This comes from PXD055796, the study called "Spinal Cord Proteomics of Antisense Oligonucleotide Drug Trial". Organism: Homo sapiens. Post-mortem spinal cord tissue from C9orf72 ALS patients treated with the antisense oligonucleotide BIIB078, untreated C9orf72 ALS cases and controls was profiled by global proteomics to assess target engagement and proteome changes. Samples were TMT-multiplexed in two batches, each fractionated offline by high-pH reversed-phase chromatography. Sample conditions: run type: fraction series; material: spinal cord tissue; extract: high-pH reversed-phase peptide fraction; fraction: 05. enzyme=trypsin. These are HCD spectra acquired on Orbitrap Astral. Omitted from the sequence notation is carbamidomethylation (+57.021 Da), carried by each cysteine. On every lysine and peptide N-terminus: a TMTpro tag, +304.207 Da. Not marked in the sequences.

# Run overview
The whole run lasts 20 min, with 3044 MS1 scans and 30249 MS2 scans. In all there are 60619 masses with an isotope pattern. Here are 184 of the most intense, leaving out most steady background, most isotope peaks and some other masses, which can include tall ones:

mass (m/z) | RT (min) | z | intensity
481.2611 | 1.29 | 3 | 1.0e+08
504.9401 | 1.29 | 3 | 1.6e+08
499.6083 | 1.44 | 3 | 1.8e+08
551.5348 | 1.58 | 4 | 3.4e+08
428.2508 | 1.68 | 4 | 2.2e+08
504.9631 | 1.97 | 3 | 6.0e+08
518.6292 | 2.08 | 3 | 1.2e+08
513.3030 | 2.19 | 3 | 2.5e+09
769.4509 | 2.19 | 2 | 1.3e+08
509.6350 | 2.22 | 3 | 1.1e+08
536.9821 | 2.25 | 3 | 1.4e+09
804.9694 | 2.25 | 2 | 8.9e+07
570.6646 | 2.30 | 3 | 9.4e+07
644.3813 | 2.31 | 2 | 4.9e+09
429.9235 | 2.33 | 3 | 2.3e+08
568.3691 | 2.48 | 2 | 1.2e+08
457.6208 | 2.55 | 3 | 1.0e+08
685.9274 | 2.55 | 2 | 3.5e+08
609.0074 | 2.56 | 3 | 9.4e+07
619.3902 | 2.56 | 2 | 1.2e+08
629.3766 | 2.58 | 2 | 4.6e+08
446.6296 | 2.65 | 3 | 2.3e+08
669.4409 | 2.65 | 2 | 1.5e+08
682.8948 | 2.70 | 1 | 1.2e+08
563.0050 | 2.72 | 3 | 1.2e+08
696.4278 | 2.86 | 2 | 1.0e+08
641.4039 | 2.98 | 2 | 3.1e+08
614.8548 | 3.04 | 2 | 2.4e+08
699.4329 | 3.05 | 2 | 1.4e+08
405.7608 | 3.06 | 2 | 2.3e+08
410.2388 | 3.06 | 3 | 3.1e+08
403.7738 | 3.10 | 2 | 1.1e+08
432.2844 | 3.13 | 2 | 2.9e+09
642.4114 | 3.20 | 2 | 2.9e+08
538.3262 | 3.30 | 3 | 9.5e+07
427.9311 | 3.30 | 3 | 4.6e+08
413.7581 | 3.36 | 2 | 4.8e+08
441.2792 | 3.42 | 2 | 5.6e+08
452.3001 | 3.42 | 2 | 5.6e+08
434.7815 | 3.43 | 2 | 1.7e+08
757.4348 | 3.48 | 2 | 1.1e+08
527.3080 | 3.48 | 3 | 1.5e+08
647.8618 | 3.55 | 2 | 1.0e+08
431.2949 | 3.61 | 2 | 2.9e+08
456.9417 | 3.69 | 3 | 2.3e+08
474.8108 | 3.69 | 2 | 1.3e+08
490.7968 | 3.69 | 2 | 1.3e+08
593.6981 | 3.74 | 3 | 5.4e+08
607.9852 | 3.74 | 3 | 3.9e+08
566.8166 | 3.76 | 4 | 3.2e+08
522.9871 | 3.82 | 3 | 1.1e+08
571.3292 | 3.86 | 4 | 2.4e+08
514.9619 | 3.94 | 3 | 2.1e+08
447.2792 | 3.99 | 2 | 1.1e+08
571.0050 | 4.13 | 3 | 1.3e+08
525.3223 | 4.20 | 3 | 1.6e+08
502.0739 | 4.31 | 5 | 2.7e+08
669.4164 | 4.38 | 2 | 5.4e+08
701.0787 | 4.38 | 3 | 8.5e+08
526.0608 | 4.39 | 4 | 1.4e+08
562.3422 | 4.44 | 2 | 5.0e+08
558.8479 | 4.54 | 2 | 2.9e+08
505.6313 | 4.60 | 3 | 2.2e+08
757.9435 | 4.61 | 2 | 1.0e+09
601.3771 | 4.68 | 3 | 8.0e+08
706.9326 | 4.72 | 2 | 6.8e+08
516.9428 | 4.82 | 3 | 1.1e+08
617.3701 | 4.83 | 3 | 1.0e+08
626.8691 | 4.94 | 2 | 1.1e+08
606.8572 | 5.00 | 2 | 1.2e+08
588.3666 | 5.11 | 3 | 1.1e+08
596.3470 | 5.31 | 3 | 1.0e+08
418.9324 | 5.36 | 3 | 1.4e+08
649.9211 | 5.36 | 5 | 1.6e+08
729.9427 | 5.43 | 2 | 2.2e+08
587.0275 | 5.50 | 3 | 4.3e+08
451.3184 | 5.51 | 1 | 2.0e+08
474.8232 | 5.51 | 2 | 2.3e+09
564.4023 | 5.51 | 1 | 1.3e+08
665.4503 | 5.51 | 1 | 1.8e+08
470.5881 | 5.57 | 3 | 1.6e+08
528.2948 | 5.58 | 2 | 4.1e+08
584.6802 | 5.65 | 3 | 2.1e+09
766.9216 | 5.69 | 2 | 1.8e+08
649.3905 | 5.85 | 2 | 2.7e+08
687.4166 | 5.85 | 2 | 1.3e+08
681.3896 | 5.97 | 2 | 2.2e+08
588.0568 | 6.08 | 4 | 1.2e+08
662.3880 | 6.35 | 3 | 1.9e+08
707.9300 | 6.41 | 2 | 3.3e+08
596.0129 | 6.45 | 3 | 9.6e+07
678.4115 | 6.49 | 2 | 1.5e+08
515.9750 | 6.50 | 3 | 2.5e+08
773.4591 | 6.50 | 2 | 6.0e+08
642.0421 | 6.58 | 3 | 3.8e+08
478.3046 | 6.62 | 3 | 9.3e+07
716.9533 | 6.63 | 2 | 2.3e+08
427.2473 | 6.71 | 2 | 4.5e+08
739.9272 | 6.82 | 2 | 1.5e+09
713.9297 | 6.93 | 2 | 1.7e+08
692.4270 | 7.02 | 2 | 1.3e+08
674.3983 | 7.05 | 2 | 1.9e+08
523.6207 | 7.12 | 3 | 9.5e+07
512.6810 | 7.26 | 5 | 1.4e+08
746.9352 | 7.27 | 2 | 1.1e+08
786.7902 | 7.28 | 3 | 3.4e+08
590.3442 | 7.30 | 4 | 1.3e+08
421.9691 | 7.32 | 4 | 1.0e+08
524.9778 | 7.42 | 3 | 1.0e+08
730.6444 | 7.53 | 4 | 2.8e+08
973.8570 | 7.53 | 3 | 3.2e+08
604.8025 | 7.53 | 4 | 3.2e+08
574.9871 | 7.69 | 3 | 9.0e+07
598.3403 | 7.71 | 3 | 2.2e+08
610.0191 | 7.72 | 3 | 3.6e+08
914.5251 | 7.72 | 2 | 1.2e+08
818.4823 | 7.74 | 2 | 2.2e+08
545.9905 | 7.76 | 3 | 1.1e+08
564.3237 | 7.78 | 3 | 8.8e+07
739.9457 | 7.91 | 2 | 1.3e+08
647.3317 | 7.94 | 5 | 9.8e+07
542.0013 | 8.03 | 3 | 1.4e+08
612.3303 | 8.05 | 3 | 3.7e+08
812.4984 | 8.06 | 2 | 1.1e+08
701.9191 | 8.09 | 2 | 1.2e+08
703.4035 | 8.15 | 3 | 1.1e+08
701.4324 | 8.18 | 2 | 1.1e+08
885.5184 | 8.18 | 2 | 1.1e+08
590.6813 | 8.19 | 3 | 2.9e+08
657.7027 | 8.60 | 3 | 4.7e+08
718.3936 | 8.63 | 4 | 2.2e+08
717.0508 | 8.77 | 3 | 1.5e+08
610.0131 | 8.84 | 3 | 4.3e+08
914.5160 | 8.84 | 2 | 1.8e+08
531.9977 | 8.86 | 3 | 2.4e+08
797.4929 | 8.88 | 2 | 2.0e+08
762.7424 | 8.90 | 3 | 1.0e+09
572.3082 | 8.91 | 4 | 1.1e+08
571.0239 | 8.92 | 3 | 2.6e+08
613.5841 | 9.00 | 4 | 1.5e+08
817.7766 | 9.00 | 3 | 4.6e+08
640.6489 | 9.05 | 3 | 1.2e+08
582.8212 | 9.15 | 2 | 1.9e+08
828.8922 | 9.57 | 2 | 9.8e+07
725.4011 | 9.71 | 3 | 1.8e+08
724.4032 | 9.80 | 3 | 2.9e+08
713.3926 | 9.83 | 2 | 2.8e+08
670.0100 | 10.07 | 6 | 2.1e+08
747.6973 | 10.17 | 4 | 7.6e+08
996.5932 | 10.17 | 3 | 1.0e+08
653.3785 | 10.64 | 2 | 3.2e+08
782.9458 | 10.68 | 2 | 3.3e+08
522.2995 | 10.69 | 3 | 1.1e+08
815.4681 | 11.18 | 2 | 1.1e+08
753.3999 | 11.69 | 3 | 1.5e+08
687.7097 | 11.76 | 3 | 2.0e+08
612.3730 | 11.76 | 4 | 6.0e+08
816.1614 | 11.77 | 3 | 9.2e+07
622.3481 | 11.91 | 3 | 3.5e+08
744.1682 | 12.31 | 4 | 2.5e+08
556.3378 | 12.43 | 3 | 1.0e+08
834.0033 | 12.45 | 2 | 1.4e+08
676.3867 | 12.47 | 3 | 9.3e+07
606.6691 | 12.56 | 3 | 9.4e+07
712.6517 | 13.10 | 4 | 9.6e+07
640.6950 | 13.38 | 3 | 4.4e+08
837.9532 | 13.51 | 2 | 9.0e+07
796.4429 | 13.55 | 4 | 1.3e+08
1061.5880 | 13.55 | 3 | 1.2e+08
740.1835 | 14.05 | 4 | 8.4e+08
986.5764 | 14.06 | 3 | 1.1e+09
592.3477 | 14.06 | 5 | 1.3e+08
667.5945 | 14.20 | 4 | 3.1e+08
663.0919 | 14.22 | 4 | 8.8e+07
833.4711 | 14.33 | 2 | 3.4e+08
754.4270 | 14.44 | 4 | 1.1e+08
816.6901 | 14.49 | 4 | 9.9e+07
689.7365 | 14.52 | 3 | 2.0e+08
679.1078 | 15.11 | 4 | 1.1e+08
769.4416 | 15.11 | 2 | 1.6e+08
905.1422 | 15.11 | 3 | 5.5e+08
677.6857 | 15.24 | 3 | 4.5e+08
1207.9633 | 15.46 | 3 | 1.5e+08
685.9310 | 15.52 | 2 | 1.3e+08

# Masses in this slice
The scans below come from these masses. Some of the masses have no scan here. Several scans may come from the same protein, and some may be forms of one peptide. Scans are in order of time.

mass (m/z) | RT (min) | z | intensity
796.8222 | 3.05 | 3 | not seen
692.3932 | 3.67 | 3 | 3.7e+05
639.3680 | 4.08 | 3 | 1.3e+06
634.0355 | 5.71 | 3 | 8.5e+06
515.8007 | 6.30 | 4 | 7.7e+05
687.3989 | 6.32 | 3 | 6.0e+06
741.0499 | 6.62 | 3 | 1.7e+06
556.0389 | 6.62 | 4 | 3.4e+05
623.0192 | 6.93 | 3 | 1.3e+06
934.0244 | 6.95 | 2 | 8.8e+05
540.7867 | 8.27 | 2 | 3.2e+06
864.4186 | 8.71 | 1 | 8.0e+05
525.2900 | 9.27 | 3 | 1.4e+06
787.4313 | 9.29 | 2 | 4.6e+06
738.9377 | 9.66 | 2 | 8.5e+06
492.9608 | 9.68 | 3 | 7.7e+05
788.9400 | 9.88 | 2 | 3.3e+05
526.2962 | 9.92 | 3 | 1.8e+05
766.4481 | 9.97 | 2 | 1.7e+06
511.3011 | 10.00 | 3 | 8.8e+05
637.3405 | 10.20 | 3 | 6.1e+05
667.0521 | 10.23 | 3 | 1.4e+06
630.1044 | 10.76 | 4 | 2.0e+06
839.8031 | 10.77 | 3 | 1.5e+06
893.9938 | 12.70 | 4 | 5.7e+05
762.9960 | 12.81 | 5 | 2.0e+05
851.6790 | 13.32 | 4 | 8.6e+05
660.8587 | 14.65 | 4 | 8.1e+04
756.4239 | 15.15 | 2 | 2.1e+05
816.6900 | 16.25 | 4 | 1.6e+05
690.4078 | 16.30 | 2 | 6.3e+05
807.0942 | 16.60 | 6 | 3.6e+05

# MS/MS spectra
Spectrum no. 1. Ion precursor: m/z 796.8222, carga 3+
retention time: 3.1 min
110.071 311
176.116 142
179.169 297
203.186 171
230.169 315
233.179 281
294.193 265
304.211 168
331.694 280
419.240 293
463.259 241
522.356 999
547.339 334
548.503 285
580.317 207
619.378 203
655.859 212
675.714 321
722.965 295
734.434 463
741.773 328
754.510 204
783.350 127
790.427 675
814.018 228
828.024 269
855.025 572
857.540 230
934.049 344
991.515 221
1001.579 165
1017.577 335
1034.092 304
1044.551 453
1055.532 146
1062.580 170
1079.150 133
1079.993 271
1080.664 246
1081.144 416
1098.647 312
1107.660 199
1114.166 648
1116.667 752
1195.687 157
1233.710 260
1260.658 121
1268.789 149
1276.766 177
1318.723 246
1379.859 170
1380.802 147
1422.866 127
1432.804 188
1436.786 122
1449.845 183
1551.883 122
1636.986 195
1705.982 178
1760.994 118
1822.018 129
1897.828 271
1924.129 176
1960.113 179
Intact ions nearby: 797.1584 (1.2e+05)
Labelled peaks: 522.356 [y(2)] | 734.434 [y(4)] | 857.540 [y(7)²⁺] | 547.339 [b(2)] | 790.427 [b(5)] | 828.024 [b(7)²⁺] | 934.049 [b(9)²⁺] | 619.378 [y(3)-H2O]
Candidates:
* LEAGDKKPDAK [95%]

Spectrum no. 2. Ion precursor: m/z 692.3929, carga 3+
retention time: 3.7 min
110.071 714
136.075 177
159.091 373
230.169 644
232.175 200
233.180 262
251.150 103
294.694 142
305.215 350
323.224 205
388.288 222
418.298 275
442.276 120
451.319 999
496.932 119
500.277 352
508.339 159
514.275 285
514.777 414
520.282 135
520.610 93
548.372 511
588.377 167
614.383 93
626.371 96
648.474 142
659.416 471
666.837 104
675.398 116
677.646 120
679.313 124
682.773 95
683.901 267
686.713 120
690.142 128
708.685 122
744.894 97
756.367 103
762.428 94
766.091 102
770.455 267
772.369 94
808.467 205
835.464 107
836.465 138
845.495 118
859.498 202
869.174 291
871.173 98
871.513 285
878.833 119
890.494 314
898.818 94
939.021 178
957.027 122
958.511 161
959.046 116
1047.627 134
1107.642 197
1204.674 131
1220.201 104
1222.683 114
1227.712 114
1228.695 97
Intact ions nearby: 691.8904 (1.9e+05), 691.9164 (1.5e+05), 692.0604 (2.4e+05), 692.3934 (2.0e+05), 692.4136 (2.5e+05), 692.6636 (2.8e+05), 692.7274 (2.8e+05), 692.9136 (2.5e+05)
Labelled peaks: 451.319 [y(1)] | 588.377 [y(2)] | 294.694 [y(2)²⁺] | 659.416 [y(3)] | 1047.627 [y(6)] | 418.298 [b(1)] | 675.398 [b(3)] | 762.428 [b(4)] | 890.494 [b(5)] | 514.275 [b(6)²⁺] | 770.455 [y(4)-NH3] | 110.071 [immonium H] | 305.215 [intact tag] | 514.777 [b(6)²⁺ isotope]
Candidates:
* IEQSQHLFQAHK picked at isotope +1 [99%]

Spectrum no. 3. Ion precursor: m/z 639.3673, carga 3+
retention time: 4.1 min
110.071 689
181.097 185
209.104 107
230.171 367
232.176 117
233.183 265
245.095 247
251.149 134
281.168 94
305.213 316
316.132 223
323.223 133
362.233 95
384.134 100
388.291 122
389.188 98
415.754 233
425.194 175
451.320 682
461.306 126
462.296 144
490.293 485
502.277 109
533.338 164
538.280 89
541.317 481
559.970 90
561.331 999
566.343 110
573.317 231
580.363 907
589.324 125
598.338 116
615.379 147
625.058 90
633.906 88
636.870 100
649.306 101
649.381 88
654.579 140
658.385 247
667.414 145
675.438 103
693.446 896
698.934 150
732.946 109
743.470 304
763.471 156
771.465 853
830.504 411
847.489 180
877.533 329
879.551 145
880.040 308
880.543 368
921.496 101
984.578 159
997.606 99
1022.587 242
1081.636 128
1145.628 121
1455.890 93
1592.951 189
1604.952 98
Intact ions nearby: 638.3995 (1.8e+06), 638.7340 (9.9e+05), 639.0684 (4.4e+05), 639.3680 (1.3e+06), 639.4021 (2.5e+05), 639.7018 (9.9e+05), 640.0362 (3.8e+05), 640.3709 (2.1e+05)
Labelled peaks: 451.320 [y(1)] | 580.363 [y(2)] | 693.446 [y(3)] | 830.504 [y(4)] | 415.754 [y(4)²⁺] | 1145.628 [y(7)] | 573.317 [y(7)²⁺] | 362.233 [b(1)] | 490.293 [b(2)] | 561.331 [b(3)] | 658.385 [b(4)] | 771.465 [b(5)] | 675.438 [y(3)-H2O] | 984.578 [y(6)-CH4SO] | 1081.636 [y(7)-CH4SO] | 541.317 [y(7)-CH4SO²⁺] | 1022.587 [b(8)-CH4SO] | 462.296 [a(2)] | 533.338 [a(3)] | 743.470 [a(5)] | 209.104 [internal AH] | 245.095 [internal PM[Oxidation]] | 251.149 [internal HI] | 316.132 [internal PM[Oxidation]A] | 110.071 [immonium H] | 305.213 [intact tag]
Candidates:
* GQAPLPM[Oxidation]AHIEK [99%]

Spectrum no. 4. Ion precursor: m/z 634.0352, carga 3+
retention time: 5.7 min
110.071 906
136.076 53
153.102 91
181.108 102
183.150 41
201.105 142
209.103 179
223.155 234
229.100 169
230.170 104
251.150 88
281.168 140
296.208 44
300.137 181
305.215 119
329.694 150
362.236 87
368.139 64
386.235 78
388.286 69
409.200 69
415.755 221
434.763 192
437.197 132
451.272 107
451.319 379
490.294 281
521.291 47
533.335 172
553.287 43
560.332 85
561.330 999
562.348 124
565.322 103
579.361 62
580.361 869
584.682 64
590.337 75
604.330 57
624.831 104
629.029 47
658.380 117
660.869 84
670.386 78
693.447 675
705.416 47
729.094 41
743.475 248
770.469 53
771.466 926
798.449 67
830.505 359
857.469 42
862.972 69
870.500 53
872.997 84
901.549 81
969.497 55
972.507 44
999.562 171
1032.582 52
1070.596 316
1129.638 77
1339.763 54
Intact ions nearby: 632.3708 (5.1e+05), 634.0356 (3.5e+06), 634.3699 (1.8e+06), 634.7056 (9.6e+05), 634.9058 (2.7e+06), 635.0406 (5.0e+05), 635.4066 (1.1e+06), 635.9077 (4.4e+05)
Relative to scan 3, this peptide measures about 16.00 Da lighter. The peaks in common include that scan's b(3), b(4), b(5), y(1), y(2), y(3), y(4) and y(4)²⁺. Moved by the same mass, divided by the ion's charge: scan 3's y(7) to 1129.638, y(7)²⁺ to 565.322.
Labelled peaks: 451.319 [y(1)] | 580.361 [y(2)] | 693.447 [y(3)] | 830.505 [y(4)] | 415.755 [y(4)²⁺] | 901.549 [y(5)] | 451.272 [y(5)²⁺] | 1032.582 [y(6)] | 1129.638 [y(7)] | 565.322 [y(7)²⁺] | 1339.763 [y(9)] | 670.386 [y(9)²⁺] | 362.236 [b(1)] | 490.294 [b(2)] | 561.330 [b(3)] | 658.380 [b(4)] | 771.466 [b(5)] | 999.562 [b(7)] | 1070.596 [b(8)] | 604.330 [b(9)²⁺] | 660.869 [b(10)²⁺] | 562.348 [y(2)-H2O] | 533.335 [a(3)] | 743.475 [a(5)] | 181.108 [internal AH-CO] | 201.105 [internal PM-CO] | 209.103 [internal AH] | 223.155 [internal HI-CO] | 229.100 [internal PM] | 251.150 [internal HI] | 300.137 [internal PMA] | 437.197 [internal PMAH] | 110.071 [immonium H] | 305.215 [intact tag]
Candidates:
* GQAPLPMAHIEK [99%]

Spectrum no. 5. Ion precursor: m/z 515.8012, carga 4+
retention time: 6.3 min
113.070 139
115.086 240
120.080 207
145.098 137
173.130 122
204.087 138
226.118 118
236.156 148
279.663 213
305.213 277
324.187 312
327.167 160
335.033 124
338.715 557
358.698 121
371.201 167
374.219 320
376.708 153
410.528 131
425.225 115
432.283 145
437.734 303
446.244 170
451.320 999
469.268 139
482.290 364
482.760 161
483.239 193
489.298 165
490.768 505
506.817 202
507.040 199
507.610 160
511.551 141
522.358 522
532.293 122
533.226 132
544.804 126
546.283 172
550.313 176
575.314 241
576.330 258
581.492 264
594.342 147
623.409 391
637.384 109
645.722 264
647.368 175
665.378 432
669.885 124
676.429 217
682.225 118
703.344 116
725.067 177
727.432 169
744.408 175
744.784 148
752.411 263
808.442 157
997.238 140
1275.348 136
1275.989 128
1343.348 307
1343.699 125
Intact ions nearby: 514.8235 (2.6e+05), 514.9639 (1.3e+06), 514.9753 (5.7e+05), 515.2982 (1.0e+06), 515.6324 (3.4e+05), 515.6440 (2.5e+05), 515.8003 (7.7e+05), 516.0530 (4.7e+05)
Labelled peaks: 451.320 [y(1)] | 522.358 [y(2)] | 623.409 [y(3)] | 594.342 [b(3)] | 665.378 [b(4)] | 752.411 [b(5)] | 490.768 [b(7)²⁺] | 676.429 [y(4)-H2O] | 338.715 [y(4)-H2O²⁺] | 482.290 [y(7)-H2O²⁺] | 489.298 [b(2)-H2O] | 576.330 [b(3)-H2O] | 647.368 [b(4)-H2O] | 446.244 [b(6)-H2O²⁺] | 575.314 [b(9)-NH3²⁺] | 637.384 [a(4)] | 511.551 [precursor-NH3⁴⁺] | 305.213 [intact tag]
Candidates:
* TTSASR[Deamidated]AVSSLATAK [90%]

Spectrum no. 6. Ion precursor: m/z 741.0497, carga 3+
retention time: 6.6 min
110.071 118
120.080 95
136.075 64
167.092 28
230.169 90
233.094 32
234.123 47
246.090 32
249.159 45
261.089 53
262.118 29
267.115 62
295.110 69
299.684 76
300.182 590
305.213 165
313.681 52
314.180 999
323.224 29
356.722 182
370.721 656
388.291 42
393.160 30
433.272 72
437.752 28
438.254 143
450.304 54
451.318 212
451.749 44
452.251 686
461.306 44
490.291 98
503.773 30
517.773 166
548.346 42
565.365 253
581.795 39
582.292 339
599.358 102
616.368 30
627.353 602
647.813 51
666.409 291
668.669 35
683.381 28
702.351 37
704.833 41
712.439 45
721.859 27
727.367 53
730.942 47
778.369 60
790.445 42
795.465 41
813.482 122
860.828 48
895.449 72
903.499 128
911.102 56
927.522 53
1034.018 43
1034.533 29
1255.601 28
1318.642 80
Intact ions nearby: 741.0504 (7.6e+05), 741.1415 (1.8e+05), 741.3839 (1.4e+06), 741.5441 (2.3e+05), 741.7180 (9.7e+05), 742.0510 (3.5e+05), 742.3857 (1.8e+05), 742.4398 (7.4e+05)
Labelled peaks: 451.318 [y(1)] | 565.365 [y(2)] | 666.409 [y(3)] | 813.482 [y(4)] | 927.522 [y(5)] | 1318.642 [y(8)] | 433.272 [b(1)] | 490.291 [b(2)] | 627.353 [b(3)] | 314.180 [b(3)²⁺] | 370.721 [b(4)²⁺] | 903.499 [b(5)] | 452.251 [b(5)²⁺] | 1034.533 [b(6)] | 517.773 [b(6)²⁺] | 582.292 [b(7)²⁺] | 647.813 [b(8)²⁺] | 704.833 [b(9)²⁺] | 778.369 [b(10)²⁺] | 795.465 [y(4)-H2O] | 599.358 [a(3)] | 233.094 [internal ME-CO] | 234.123 [internal NF-CO] | 246.090 [internal MN] | 261.089 [internal ME] | 262.118 [internal NF] | 267.115 [internal YM-CO] | 295.110 [internal YM] | 393.160 [internal MNF] | 110.071 [immonium H] | 120.080 [immonium F] | 136.075 [immonium Y] | 305.213 [intact tag]
Candidates:
* QGHIYMEMNFTNK [99%]

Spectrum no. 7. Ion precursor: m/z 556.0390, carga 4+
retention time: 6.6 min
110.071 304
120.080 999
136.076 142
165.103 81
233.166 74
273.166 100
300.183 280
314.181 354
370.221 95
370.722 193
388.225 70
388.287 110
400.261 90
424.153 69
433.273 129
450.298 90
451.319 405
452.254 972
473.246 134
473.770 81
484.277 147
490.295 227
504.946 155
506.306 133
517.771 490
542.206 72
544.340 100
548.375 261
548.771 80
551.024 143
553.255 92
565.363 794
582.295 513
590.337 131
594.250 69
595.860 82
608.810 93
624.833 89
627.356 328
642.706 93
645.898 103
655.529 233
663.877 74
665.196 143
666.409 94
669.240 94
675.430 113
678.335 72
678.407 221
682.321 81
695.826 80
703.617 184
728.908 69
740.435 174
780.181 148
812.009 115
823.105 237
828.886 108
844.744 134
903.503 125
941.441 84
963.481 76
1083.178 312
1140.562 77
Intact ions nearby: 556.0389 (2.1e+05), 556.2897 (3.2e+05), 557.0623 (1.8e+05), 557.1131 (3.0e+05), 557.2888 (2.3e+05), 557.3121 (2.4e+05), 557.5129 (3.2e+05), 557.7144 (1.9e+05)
Same neutral mass as scan 6, in a different charge state and at about the same time. The peaks in common include scan 6's b(4)²⁺, b(5), b(5)²⁺, b(6)²⁺, b(7)²⁺, y(1), y(2) and y(3).
Labelled peaks: 451.319 [y(1)] | 565.363 [y(2)] | 666.409 [y(3)] | 433.273 [b(1)] | 490.295 [b(2)] | 627.356 [b(3)] | 314.181 [b(3)²⁺] | 740.435 [b(4)] | 370.722 [b(4)²⁺] | 903.503 [b(5)] | 452.254 [b(5)²⁺] | 517.771 [b(6)²⁺] | 582.295 [b(7)²⁺] | 828.886 [b(11)²⁺] | 695.826 [b(9)-H2O²⁺] | 424.153 [internal YME] | 110.071 [immonium H] | 120.080 [immonium F] | 136.076 [immonium Y]
Candidates:
* QGHIYMEMNFTNK [99%]

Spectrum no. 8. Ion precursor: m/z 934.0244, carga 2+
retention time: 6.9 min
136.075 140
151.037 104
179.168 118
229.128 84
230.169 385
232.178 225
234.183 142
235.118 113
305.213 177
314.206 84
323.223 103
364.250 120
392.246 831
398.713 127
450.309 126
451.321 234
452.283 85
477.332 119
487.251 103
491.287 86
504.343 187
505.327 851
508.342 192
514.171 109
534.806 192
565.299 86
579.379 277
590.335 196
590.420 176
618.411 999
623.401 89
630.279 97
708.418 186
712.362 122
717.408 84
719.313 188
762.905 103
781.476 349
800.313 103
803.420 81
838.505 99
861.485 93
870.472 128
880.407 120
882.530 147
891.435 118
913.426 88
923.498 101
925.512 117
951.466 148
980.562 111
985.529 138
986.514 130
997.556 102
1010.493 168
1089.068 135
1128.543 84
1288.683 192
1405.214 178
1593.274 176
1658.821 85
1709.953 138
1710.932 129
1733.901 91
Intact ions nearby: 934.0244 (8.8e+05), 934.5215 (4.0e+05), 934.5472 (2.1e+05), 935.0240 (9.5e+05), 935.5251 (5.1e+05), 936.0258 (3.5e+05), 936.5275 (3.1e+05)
Labelled peaks: 451.321 [y(1)] | 508.342 [y(2)] | 579.379 [y(3)] | 708.418 [y(4)] | 985.529 [y(6)] | 392.246 [b(1)] | 505.327 [b(2)] | 618.411 [b(3)] | 781.476 [b(4)] | 882.530 [b(5)] | 1288.683 [b(8)] | 364.250 [a(1)] | 477.332 [a(2)] | 590.420 [a(3)] | 925.512 [precursor-NH3²⁺] | 491.287 [internal LIYT] | 136.075 [immonium Y] | 305.213 [intact tag]
Candidates:
* SLIYTNYEAGK [99%]

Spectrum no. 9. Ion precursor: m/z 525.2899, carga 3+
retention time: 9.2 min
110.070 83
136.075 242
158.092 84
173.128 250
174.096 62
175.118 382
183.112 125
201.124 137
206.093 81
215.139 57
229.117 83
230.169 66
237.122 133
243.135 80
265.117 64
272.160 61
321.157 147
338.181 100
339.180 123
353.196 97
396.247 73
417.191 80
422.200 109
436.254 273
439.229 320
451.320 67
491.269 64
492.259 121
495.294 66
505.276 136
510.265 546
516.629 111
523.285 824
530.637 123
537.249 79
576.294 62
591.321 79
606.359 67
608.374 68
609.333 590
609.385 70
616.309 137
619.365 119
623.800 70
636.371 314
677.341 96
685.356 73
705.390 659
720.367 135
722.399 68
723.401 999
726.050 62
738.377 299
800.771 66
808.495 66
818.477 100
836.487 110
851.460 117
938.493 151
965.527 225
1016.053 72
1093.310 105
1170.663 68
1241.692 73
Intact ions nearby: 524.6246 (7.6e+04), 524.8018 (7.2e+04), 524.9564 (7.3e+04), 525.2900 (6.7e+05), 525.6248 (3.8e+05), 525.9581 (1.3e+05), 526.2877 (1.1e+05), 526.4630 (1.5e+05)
Labelled peaks: 175.118 [y(1)] | 338.181 [y(2)] | 439.229 [y(3)] | 510.265 [y(4)] | 609.333 [y(5)] | 738.377 [y(6)] | 851.460 [y(7)] | 938.493 [y(8)] | 436.254 [b(1)] | 523.285 [b(2)] | 636.371 [b(3)] | 723.401 [b(4)] | 836.487 [b(5)] | 965.527 [b(6)] | 158.092 [y(1)-NH3] | 321.157 [y(2)-NH3] | 422.200 [y(3)-NH3] | 492.259 [y(4)-H2O] | 591.321 [y(5)-H2O] | 720.367 [y(6)-H2O] | 505.276 [b(2)-H2O] | 705.390 [b(4)-H2O] | 818.477 [b(5)-H2O] | 495.294 [a(2)] | 608.374 [a(3)] | 808.495 [a(5)] | 173.128 [internal SL-CO] | 183.112 [internal SL-H2O] | 201.124 [internal SL] | 215.139 [internal LE-CO] | 229.117 [internal EV] | 237.122 [internal TY-CO] | 243.135 [internal LE] | 265.117 [internal TY] | 272.160 [internal VAT] | 136.075 [immonium Y]
Candidates:
* MSLSLEVATYR [99%]

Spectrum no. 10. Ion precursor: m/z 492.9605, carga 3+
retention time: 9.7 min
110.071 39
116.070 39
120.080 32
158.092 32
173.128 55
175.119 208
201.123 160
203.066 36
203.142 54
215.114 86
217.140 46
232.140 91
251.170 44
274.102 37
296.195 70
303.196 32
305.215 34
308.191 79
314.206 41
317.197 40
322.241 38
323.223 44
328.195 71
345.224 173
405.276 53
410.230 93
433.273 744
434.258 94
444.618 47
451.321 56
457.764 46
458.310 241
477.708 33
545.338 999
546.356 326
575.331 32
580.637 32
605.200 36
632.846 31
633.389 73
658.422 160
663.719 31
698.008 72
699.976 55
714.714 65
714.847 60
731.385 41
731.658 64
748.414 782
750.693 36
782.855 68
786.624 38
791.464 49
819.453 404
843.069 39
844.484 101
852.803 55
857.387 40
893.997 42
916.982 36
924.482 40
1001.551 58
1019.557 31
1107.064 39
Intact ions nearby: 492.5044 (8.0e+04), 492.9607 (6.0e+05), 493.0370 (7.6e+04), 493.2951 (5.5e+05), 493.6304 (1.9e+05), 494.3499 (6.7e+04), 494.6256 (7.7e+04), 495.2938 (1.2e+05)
Labelled peaks: 175.119 [y(1)] | 232.140 [y(2)] | 345.224 [y(3)] | 458.310 [y(4)] | 545.338 [y(5)] | 658.422 [y(6)] | 844.484 [y(8)] | 433.273 [b(1)] | 546.356 [b(2)] | 633.389 [b(3)] | 748.414 [b(4)] | 819.453 [b(5)] | 1019.557 [b(7)] | 158.092 [y(1)-NH3] | 215.114 [y(2)-NH3] | 328.195 [y(3)-NH3] | 731.385 [b(4)-NH3] | 1001.551 [b(7)-H2O] | 405.276 [a(1)] | 173.128 [internal LS-CO] | 201.123 [internal LS] | 203.066 [internal SD] | 274.102 [internal SDA] | 296.195 [internal ISI-H2O] | 314.206 [internal ISI] | 305.215 [intact tag]
Candidates:
* QLSDAISIIGR [99%]

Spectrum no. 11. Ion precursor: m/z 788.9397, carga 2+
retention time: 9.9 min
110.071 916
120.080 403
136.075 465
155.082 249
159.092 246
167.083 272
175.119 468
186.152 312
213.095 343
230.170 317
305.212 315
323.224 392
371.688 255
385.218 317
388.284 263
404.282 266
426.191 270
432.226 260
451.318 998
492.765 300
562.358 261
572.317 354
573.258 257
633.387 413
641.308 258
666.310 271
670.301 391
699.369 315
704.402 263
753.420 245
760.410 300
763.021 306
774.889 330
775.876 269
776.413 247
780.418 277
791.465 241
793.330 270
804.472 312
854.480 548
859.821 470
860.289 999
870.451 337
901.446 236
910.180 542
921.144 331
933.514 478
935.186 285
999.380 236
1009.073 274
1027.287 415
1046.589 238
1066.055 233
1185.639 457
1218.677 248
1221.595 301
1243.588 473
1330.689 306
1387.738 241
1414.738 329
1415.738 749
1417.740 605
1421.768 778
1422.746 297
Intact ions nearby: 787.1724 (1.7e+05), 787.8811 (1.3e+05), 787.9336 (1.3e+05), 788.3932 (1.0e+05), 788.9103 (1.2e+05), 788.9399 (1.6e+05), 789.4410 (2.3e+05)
Labelled peaks: 175.119 [y(1)] | 1185.639 [y(10)] | 562.358 [b(3)] | 633.387 [b(4)] | 933.514 [b(6)] | 1046.589 [b(7)] | 385.218 [y(3)-NH3] | 780.418 [precursor-NH3²⁺] | 159.092 [immonium W] | 305.212 [intact tag]
Candidates:
* SLGAWNLENLR [90%]

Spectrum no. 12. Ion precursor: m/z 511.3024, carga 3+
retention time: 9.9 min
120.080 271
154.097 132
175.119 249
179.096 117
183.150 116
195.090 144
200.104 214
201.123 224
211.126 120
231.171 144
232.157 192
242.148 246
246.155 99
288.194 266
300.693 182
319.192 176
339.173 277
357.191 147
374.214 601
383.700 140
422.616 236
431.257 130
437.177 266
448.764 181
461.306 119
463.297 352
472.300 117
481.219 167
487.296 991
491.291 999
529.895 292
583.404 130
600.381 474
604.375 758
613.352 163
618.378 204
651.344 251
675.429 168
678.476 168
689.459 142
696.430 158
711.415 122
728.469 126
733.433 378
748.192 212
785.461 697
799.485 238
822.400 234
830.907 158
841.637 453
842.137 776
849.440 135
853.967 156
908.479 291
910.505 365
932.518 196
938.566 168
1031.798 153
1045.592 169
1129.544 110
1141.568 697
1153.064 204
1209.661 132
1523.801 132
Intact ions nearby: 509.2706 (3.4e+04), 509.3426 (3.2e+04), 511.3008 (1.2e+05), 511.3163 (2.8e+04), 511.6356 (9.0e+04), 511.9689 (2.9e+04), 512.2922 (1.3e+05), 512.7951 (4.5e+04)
Labelled peaks: 175.119 [y(1)] | 246.155 [y(2)] | 374.214 [y(3)] | 487.296 [y(4)] | 600.381 [y(5)] | 300.693 [y(5)²⁺] | 799.485 [y(7)] | 491.291 [b(1)] | 604.375 [b(2)] | 932.518 [b(5)] | 1045.592 [b(6)] | 357.191 [y(3)-NH3] | 179.096 [y(3)-NH3²⁺] | 711.415 [y(6)-NH3] | 910.505 [y(8)-H2O] | 463.297 [a(1)]
Candidates:
* WLEAQIIQAR [99%]

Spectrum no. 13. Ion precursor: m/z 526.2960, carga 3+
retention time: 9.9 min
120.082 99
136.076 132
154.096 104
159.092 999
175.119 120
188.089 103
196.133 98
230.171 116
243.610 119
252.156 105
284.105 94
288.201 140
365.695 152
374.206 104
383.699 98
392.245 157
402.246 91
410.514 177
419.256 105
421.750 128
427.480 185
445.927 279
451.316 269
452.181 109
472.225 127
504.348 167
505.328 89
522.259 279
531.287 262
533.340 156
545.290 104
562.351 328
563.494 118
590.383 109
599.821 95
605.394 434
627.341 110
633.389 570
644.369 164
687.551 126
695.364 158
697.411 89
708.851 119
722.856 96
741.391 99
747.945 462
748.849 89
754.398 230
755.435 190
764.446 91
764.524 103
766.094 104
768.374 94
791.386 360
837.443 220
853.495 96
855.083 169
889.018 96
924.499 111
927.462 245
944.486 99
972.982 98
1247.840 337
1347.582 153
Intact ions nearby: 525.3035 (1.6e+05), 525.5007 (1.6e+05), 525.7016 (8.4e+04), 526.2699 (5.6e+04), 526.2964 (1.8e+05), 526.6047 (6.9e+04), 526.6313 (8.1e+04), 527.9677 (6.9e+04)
Same neutral mass as scan 11, in a different charge state and at about the same time. Recurring here: that scan's b(3), b(4) and y(1).
Labelled peaks: 175.119 [y(1)] | 288.201 [y(2)] | 402.246 [y(3)] | 531.287 [y(4)] | 644.369 [y(5)] | 944.486 [y(7)] | 392.245 [b(1)] | 505.328 [b(2)] | 562.351 [b(3)] | 633.389 [b(4)] | 627.341 [y(5)-NH3] | 741.391 [y(6)-NH3] | 927.462 [y(7)-NH3] | 605.394 [a(4)] | 159.092 [immonium W]
Candidates:
* SLGAWNLENLR [99%]

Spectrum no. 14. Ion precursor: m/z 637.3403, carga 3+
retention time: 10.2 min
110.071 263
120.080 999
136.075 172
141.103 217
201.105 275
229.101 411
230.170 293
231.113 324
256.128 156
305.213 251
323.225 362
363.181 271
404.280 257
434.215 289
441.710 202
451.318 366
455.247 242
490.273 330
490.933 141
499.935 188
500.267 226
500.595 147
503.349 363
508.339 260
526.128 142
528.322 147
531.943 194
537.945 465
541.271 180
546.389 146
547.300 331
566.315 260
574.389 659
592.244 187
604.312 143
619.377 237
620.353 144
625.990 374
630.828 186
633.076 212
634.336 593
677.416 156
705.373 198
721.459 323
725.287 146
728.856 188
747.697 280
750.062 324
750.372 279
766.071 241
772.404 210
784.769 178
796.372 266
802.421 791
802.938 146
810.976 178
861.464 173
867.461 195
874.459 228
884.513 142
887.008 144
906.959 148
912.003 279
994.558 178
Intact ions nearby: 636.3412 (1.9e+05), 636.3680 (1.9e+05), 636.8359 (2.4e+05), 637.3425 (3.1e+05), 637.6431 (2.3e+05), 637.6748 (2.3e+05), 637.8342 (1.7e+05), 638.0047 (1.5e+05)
Labelled peaks: 363.181 [y(3)] | 434.215 [y(4)] | 547.300 [y(5)] | 634.336 [y(6)] | 705.373 [y(7)] | 802.421 [y(8)] | 404.280 [b(1)] | 503.349 [b(2)] | 574.389 [b(3)] | 721.459 [b(4)] | 994.558 [b(7)] | 546.389 [a(3)] | 256.128 [internal PAS] | 120.080 [immonium F] | 305.213 [intact tag]
Candidates:
* VVAFTGDNPASLAGMR [99%]

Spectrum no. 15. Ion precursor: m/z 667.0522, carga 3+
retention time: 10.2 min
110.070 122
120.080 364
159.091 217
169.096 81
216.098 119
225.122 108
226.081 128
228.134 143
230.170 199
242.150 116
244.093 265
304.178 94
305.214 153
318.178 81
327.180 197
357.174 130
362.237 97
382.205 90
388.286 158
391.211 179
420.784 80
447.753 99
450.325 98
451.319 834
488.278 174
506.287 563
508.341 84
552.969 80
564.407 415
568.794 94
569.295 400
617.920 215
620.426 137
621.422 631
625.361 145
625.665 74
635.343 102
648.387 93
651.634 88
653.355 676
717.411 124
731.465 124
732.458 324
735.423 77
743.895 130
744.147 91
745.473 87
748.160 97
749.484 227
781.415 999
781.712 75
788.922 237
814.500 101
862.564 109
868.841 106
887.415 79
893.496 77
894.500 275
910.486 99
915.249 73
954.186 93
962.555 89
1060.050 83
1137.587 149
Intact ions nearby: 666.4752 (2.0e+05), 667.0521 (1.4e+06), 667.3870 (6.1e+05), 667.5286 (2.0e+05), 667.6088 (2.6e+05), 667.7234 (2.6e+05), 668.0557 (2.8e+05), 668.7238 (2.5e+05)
Labelled peaks: 451.319 [y(1)] | 564.407 [y(2)] | 621.422 [y(3)] | 749.484 [y(4)] | 862.564 [y(5)] | 362.237 [b(1)] | 506.287 [b(3)] | 653.355 [b(4)] | 781.415 [b(5)] | 894.500 [b(6)] | 1137.587 [b(8)] | 732.458 [y(4)-NH3] | 488.278 [b(3)-H2O] | 635.343 [b(4)-H2O] | 625.361 [a(4)] | 216.098 [internal NE-CO] | 226.081 [internal NE-H2O] | 228.134 [internal LN] | 242.150 [internal QL] | 244.093 [internal NE] | 357.174 [internal LNE] | 120.080 [immonium F] | 305.214 [intact tag]
Candidates:
* GGSFQLNELQGLK [99%]

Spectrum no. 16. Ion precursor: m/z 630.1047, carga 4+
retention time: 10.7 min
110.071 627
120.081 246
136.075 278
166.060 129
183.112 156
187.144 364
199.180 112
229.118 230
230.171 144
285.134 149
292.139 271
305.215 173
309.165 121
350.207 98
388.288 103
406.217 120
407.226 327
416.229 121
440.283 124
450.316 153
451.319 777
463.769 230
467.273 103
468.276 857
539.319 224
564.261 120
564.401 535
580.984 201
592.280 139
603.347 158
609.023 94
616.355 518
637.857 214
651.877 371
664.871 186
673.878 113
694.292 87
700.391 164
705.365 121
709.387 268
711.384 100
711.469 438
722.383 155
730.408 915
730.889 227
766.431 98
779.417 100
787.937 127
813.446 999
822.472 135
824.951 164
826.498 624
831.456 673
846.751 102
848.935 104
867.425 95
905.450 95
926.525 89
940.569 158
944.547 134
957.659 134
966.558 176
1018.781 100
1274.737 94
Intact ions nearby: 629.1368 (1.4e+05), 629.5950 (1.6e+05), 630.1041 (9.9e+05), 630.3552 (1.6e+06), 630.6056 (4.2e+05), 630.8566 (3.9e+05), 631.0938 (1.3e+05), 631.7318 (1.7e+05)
Labelled peaks: 451.319 [y(1)] | 564.401 [y(2)] | 711.469 [y(3)] | 826.498 [y(4)] | 637.857 [y(8)²⁺] | 730.889 [y(10)²⁺] | 468.276 [b(1)] | 730.408 [b(3)] | 831.456 [b(4)] | 944.547 [b(5)] | 966.558 [y(5)-NH3] | 664.871 [y(9)-NH3²⁺] | 722.383 [y(10)-NH3²⁺] | 813.446 [b(4)-H2O] | 926.525 [b(5)-H2O] | 440.283 [a(1)] | 603.347 [a(2)] | 229.118 [internal ID] | 292.139 [internal PGH] | 110.071 [immonium H] | 120.081 [immonium F] | 136.075 [immonium Y] | 305.215 [intact tag]
Candidates:
* YYVTIIDAPGHR[Deamidated]DFIK [90%]

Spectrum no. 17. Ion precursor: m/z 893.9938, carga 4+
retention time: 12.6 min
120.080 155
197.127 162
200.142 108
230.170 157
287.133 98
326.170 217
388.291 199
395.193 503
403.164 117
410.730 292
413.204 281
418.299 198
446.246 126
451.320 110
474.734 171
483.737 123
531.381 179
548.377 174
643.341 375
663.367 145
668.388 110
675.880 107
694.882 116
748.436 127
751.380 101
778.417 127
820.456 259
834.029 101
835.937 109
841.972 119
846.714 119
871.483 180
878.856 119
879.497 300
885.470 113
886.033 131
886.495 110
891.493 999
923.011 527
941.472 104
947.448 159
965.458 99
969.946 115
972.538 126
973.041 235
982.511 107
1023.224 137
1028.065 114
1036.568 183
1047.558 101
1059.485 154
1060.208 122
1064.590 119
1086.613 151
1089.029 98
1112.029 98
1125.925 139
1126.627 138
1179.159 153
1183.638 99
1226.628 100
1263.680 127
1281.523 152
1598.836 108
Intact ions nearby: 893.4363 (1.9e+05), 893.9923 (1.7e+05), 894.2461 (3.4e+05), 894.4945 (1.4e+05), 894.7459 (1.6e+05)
Labelled peaks: 451.320 [y(1)] | 548.377 [y(2)] | 879.497 [y(14)²⁺] | 923.011 [y(15)²⁺] | 972.538 [y(16)²⁺] | 1036.568 [y(17)²⁺] | 1179.159 [y(20)²⁺] | 418.299 [b(1)] | 531.381 [b(2)] | 820.456 [b(4)] | 891.493 [b(5)] | 1126.627 [y(8)-H2O] | 841.972 [y(13)-H2O²⁺] | 1028.065 [y(17)-NH3²⁺] | 326.170 [internal PVE] | 403.164 [internal LCE] | 413.204 [internal PVES] | 973.041 [y(16)²⁺ isotope]
Candidates:
* ILCEAPVESVVQVSGTVISRPAGQENPK [90%]

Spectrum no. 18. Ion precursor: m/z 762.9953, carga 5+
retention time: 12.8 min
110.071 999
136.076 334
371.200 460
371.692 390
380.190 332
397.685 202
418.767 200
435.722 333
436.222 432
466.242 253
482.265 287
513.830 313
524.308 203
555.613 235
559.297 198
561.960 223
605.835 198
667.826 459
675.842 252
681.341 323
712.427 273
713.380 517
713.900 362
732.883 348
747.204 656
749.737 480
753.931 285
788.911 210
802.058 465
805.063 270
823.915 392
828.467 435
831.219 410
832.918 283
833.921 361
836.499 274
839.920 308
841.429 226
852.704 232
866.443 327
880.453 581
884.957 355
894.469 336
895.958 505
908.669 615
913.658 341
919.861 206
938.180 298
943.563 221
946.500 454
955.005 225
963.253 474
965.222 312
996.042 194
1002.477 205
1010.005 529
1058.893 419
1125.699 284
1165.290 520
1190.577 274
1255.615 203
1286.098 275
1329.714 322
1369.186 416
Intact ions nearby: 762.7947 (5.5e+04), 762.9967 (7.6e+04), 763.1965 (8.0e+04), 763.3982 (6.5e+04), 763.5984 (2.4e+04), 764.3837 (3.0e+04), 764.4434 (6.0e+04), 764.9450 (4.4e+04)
Labelled peaks: 713.380 [y(9)²⁺] | 895.958 [y(12)²⁺] | 371.692 [b(4)²⁺] | 435.722 [b(5)²⁺] | 675.842 [b(9)²⁺] | 832.918 [b(12)²⁺] | 823.915 [b(12)-H2O²⁺] | 880.453 [b(13)-H2O²⁺] | 380.190 [internal IEH] | 110.071 [immonium H] | 136.076 [immonium Y] | 436.222 [b(5)²⁺ isotope]
Candidates:
* ANDHQGFYLLNSIIEHMPPESVDQYRK picked at isotope +1 [50%]
* something else [50%]

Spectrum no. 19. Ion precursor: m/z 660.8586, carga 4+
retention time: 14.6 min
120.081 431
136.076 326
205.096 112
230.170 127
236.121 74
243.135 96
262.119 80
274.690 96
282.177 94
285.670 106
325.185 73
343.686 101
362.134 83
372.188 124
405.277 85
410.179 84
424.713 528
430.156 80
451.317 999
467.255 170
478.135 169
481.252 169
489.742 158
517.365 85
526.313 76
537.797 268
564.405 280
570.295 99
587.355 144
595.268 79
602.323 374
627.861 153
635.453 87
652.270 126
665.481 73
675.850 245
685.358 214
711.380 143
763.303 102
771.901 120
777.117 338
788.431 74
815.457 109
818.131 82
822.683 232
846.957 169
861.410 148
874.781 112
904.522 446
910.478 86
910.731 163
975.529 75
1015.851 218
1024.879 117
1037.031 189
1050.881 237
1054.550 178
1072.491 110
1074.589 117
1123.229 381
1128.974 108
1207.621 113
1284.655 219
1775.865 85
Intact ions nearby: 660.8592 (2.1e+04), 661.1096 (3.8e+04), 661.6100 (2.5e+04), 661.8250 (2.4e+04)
Labelled peaks: 451.317 [y(1)] | 564.405 [y(2)] | 285.670 [b(2)²⁺] | 685.358 [b(3)] | 424.713 [b(4)²⁺] | 481.252 [b(5)²⁺] | 1074.589 [b(6)] | 537.797 [b(6)²⁺] | 602.323 [b(7)²⁺] | 675.850 [b(8)²⁺] | 1775.865 [b(11)] | 405.277 [a(1)] | 120.081 [immonium F] | 136.076 [immonium Y]
Candidates:
* QHDYIIEFFDYTTVLK [99%]

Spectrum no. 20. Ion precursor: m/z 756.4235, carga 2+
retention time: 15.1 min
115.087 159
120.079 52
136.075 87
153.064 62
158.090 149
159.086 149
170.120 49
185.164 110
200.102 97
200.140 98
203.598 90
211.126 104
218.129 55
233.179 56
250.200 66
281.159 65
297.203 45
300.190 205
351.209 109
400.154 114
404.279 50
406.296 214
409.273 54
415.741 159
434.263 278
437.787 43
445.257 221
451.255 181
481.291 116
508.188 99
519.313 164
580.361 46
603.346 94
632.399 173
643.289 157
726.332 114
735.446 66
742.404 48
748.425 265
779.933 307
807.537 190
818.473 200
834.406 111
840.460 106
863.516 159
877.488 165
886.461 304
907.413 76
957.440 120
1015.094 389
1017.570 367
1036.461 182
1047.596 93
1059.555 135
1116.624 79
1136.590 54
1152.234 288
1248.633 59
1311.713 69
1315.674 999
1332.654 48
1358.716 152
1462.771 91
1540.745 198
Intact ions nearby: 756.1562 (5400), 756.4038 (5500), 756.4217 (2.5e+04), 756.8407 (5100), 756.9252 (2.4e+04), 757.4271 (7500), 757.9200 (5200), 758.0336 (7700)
Labelled peaks: 404.279 [b(1)] | 519.313 [b(2)] | 632.399 [b(3)] | 818.473 [b(4)] | 1017.570 [b(7)] | 1116.624 [b(8)] | 136.075 [immonium Y]
Candidates:
* VDIWAAGVITY [65%]
* something else [35%]

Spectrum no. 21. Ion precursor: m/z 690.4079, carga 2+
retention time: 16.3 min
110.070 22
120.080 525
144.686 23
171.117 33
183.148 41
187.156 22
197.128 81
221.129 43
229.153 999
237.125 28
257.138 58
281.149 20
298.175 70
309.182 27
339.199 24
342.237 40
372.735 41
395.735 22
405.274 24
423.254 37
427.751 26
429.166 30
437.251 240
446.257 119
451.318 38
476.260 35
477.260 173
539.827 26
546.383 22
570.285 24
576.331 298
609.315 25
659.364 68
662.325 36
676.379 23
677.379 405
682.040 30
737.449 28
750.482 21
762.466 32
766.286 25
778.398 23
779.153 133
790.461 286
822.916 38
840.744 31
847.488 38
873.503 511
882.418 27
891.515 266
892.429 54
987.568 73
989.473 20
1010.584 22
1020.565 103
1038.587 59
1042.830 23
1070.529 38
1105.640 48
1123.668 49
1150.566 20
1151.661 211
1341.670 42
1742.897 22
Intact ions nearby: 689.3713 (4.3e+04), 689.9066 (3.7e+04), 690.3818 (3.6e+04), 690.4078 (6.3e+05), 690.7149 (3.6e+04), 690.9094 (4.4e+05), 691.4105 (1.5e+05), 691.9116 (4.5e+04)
Labelled peaks: 229.153 [y(2)] | 342.237 [y(3)] | 477.260 [b(2)] | 576.331 [b(3)] | 677.379 [b(4)] | 790.461 [b(5)] | 891.515 [b(6)] | 1038.587 [b(7)] | 1151.661 [b(8)] | 659.364 [b(4)-H2O] | 873.503 [b(6)-H2O] | 1020.565 [b(7)-H2O] | 762.466 [a(5)] | 1010.584 [a(7)] | 1123.668 [a(8)] | 120.080 [immonium F]
Candidates:
* GDVTLTFLPL [99%]

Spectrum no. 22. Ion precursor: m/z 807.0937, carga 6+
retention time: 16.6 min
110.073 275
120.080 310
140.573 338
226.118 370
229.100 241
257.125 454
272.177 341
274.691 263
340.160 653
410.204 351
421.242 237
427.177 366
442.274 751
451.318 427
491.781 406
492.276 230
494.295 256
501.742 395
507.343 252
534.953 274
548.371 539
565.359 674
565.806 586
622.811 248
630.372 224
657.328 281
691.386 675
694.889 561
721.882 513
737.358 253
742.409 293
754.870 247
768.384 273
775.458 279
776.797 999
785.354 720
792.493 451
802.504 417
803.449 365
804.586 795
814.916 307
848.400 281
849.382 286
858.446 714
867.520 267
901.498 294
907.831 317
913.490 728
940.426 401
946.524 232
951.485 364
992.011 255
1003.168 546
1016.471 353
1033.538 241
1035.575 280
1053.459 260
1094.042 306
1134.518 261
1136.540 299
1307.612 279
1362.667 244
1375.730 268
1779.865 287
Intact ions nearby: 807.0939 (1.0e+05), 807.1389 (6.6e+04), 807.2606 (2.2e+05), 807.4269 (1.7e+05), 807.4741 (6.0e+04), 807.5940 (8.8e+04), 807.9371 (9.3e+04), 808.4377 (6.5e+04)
Labelled peaks: 451.318 [y(1)] | 565.359 [y(2)] | 792.493 [y(4)] | 1033.538 [b(7)] | 775.458 [y(4)-NH3] | 901.498 [b(6)-H2O] | 110.073 [immonium H]
Candidates:
* DLIADSNPMVVANAVAALSEISESHPNSNLLDLNPQNINK picked at isotope +1 [55%]
* something else [45%]

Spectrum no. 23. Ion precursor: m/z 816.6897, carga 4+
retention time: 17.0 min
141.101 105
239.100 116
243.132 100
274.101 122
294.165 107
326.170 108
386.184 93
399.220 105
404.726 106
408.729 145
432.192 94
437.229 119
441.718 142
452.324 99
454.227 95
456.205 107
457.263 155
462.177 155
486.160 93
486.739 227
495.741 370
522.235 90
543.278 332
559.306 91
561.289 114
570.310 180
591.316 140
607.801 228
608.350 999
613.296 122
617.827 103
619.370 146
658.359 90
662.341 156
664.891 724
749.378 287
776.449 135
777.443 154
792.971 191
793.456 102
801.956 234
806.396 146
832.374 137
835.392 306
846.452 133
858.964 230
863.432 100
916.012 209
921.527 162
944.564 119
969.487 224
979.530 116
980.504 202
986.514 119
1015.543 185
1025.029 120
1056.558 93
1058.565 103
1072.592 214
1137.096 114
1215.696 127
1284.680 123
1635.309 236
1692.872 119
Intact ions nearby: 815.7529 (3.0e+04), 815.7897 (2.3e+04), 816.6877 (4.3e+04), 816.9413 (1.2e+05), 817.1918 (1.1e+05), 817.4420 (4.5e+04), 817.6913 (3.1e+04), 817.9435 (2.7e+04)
Labelled peaks: 1215.696 [y(8)] | 608.350 [y(8)²⁺] | 664.891 [y(9)²⁺] | 858.964 [y(12)²⁺] | 1015.543 [y(15)²⁺] | 591.316 [b(3)] | 662.341 [b(4)] | 749.378 [b(5)] | 806.396 [b(6)] | 457.263 [internal TLLE]
Candidates:
* DGNASGTTLLEALDCILPPTRPTDK [90%]

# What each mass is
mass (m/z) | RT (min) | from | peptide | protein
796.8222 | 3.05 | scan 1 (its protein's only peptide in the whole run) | LEAGDKKPDAK | NDUFS3 (rests on one peptide)
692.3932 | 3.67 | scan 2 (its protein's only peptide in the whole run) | IEQSQHLFQAHK picked at isotope +1 | ARFIP1 (rests on one peptide)
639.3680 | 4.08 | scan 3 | GQAPLPM[Oxidation]AHIEK | CC2D1B
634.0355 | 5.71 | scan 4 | GQAPLPMAHIEK | CC2D1B
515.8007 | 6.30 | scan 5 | TTSASR[Deamidated]AVSSLATAK | DCLK1
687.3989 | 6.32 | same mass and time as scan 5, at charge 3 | TTSASR[Deamidated]AVSSLATAK | DCLK1
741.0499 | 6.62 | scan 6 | QGHIYMEMNFTNK | AP2B1
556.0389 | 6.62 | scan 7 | QGHIYMEMNFTNK | AP2B1
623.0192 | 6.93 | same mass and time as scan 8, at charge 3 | SLIYTNYEAGK | GSTP1
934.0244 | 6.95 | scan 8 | SLIYTNYEAGK | GSTP1
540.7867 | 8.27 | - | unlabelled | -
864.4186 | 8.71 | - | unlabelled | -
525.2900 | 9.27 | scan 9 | MSLSLEVATYR | NES
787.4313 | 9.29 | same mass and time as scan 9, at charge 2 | MSLSLEVATYR | NES
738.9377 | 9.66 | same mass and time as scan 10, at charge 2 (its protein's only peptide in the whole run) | QLSDAISIIGR | CSE1L (rests on one peptide)
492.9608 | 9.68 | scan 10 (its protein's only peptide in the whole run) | QLSDAISIIGR | CSE1L (rests on one peptide)
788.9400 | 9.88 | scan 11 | SLGAWNLENLR | NES
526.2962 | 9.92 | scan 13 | SLGAWNLENLR | NES
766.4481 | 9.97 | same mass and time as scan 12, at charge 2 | WLEAQIIQAR | CC2D1B
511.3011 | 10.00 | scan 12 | WLEAQIIQAR | CC2D1B
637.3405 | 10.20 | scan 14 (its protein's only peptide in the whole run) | VVAFTGDNPASLAGMR | XYLB (rests on one peptide)
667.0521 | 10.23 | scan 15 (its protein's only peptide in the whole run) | GGSFQLNELQGLK | LTF (rests on one peptide)
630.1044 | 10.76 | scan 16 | YYVTIIDAPGHR[Deamidated]DFIK | EEF1A1 (or a close relative)
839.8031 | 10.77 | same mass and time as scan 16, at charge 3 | YYVTIIDAPGHR[Deamidated]DFIK | EEF1A1 (or a close relative)
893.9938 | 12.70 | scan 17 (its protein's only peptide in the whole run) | ILCEAPVESVVQVSGTVISRPAGQENPK | DARS2 (rests on one peptide)
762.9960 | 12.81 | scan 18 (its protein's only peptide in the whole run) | ANDHQGFYLLNSIIEHMPPESVDQYRK picked at isotope +1 (only a guess) | CSE1L, if the peptide is right (rests on one peptide)
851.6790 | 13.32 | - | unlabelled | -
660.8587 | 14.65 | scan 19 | QHDYIIEFFDYTTVLK | CD109
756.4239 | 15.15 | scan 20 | VDIWAAGVITY (uncertain) | DCLK1 (or a close relative), if the peptide is right
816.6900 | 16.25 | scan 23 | DGNASGTTLLEALDCILPPTRPTDK | EEF1A1 (or a close relative)
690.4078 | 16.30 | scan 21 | GDVTLTFLPL | CD109
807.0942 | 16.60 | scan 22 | DLIADSNPMVVANAVAALSEISESHPNSNLLDLNPQNINK picked at isotope +1 (uncertain) | AP2B1, if the peptide is right

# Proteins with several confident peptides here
- Scans 3, 4 and 12: 2 peptides of Coiled-coil and C2 domain-containing protein 1B (CC2D1B, Q5T0F9). These scans cover residues 70-81 and 572-581 of its 858 residues.
- Scans 9, 11 and 13: 2 peptides of Nestin (NES, P48681). These scans cover residues 293-303 and 894-904 of its 1621 residues.
- Scans 16 and 23: 2 peptides of Elongation factor 1-alpha 1 (EEF1A1, P68104). These scans cover residues 85-100 and 220-244 of its 462 residues. Each could also come from a close relative.
- Scans 19 and 21: 2 peptides of CD109 antigen (CD109, Q6YHK3). These scans cover residues 262-271 and 346-361 of its 1445 residues.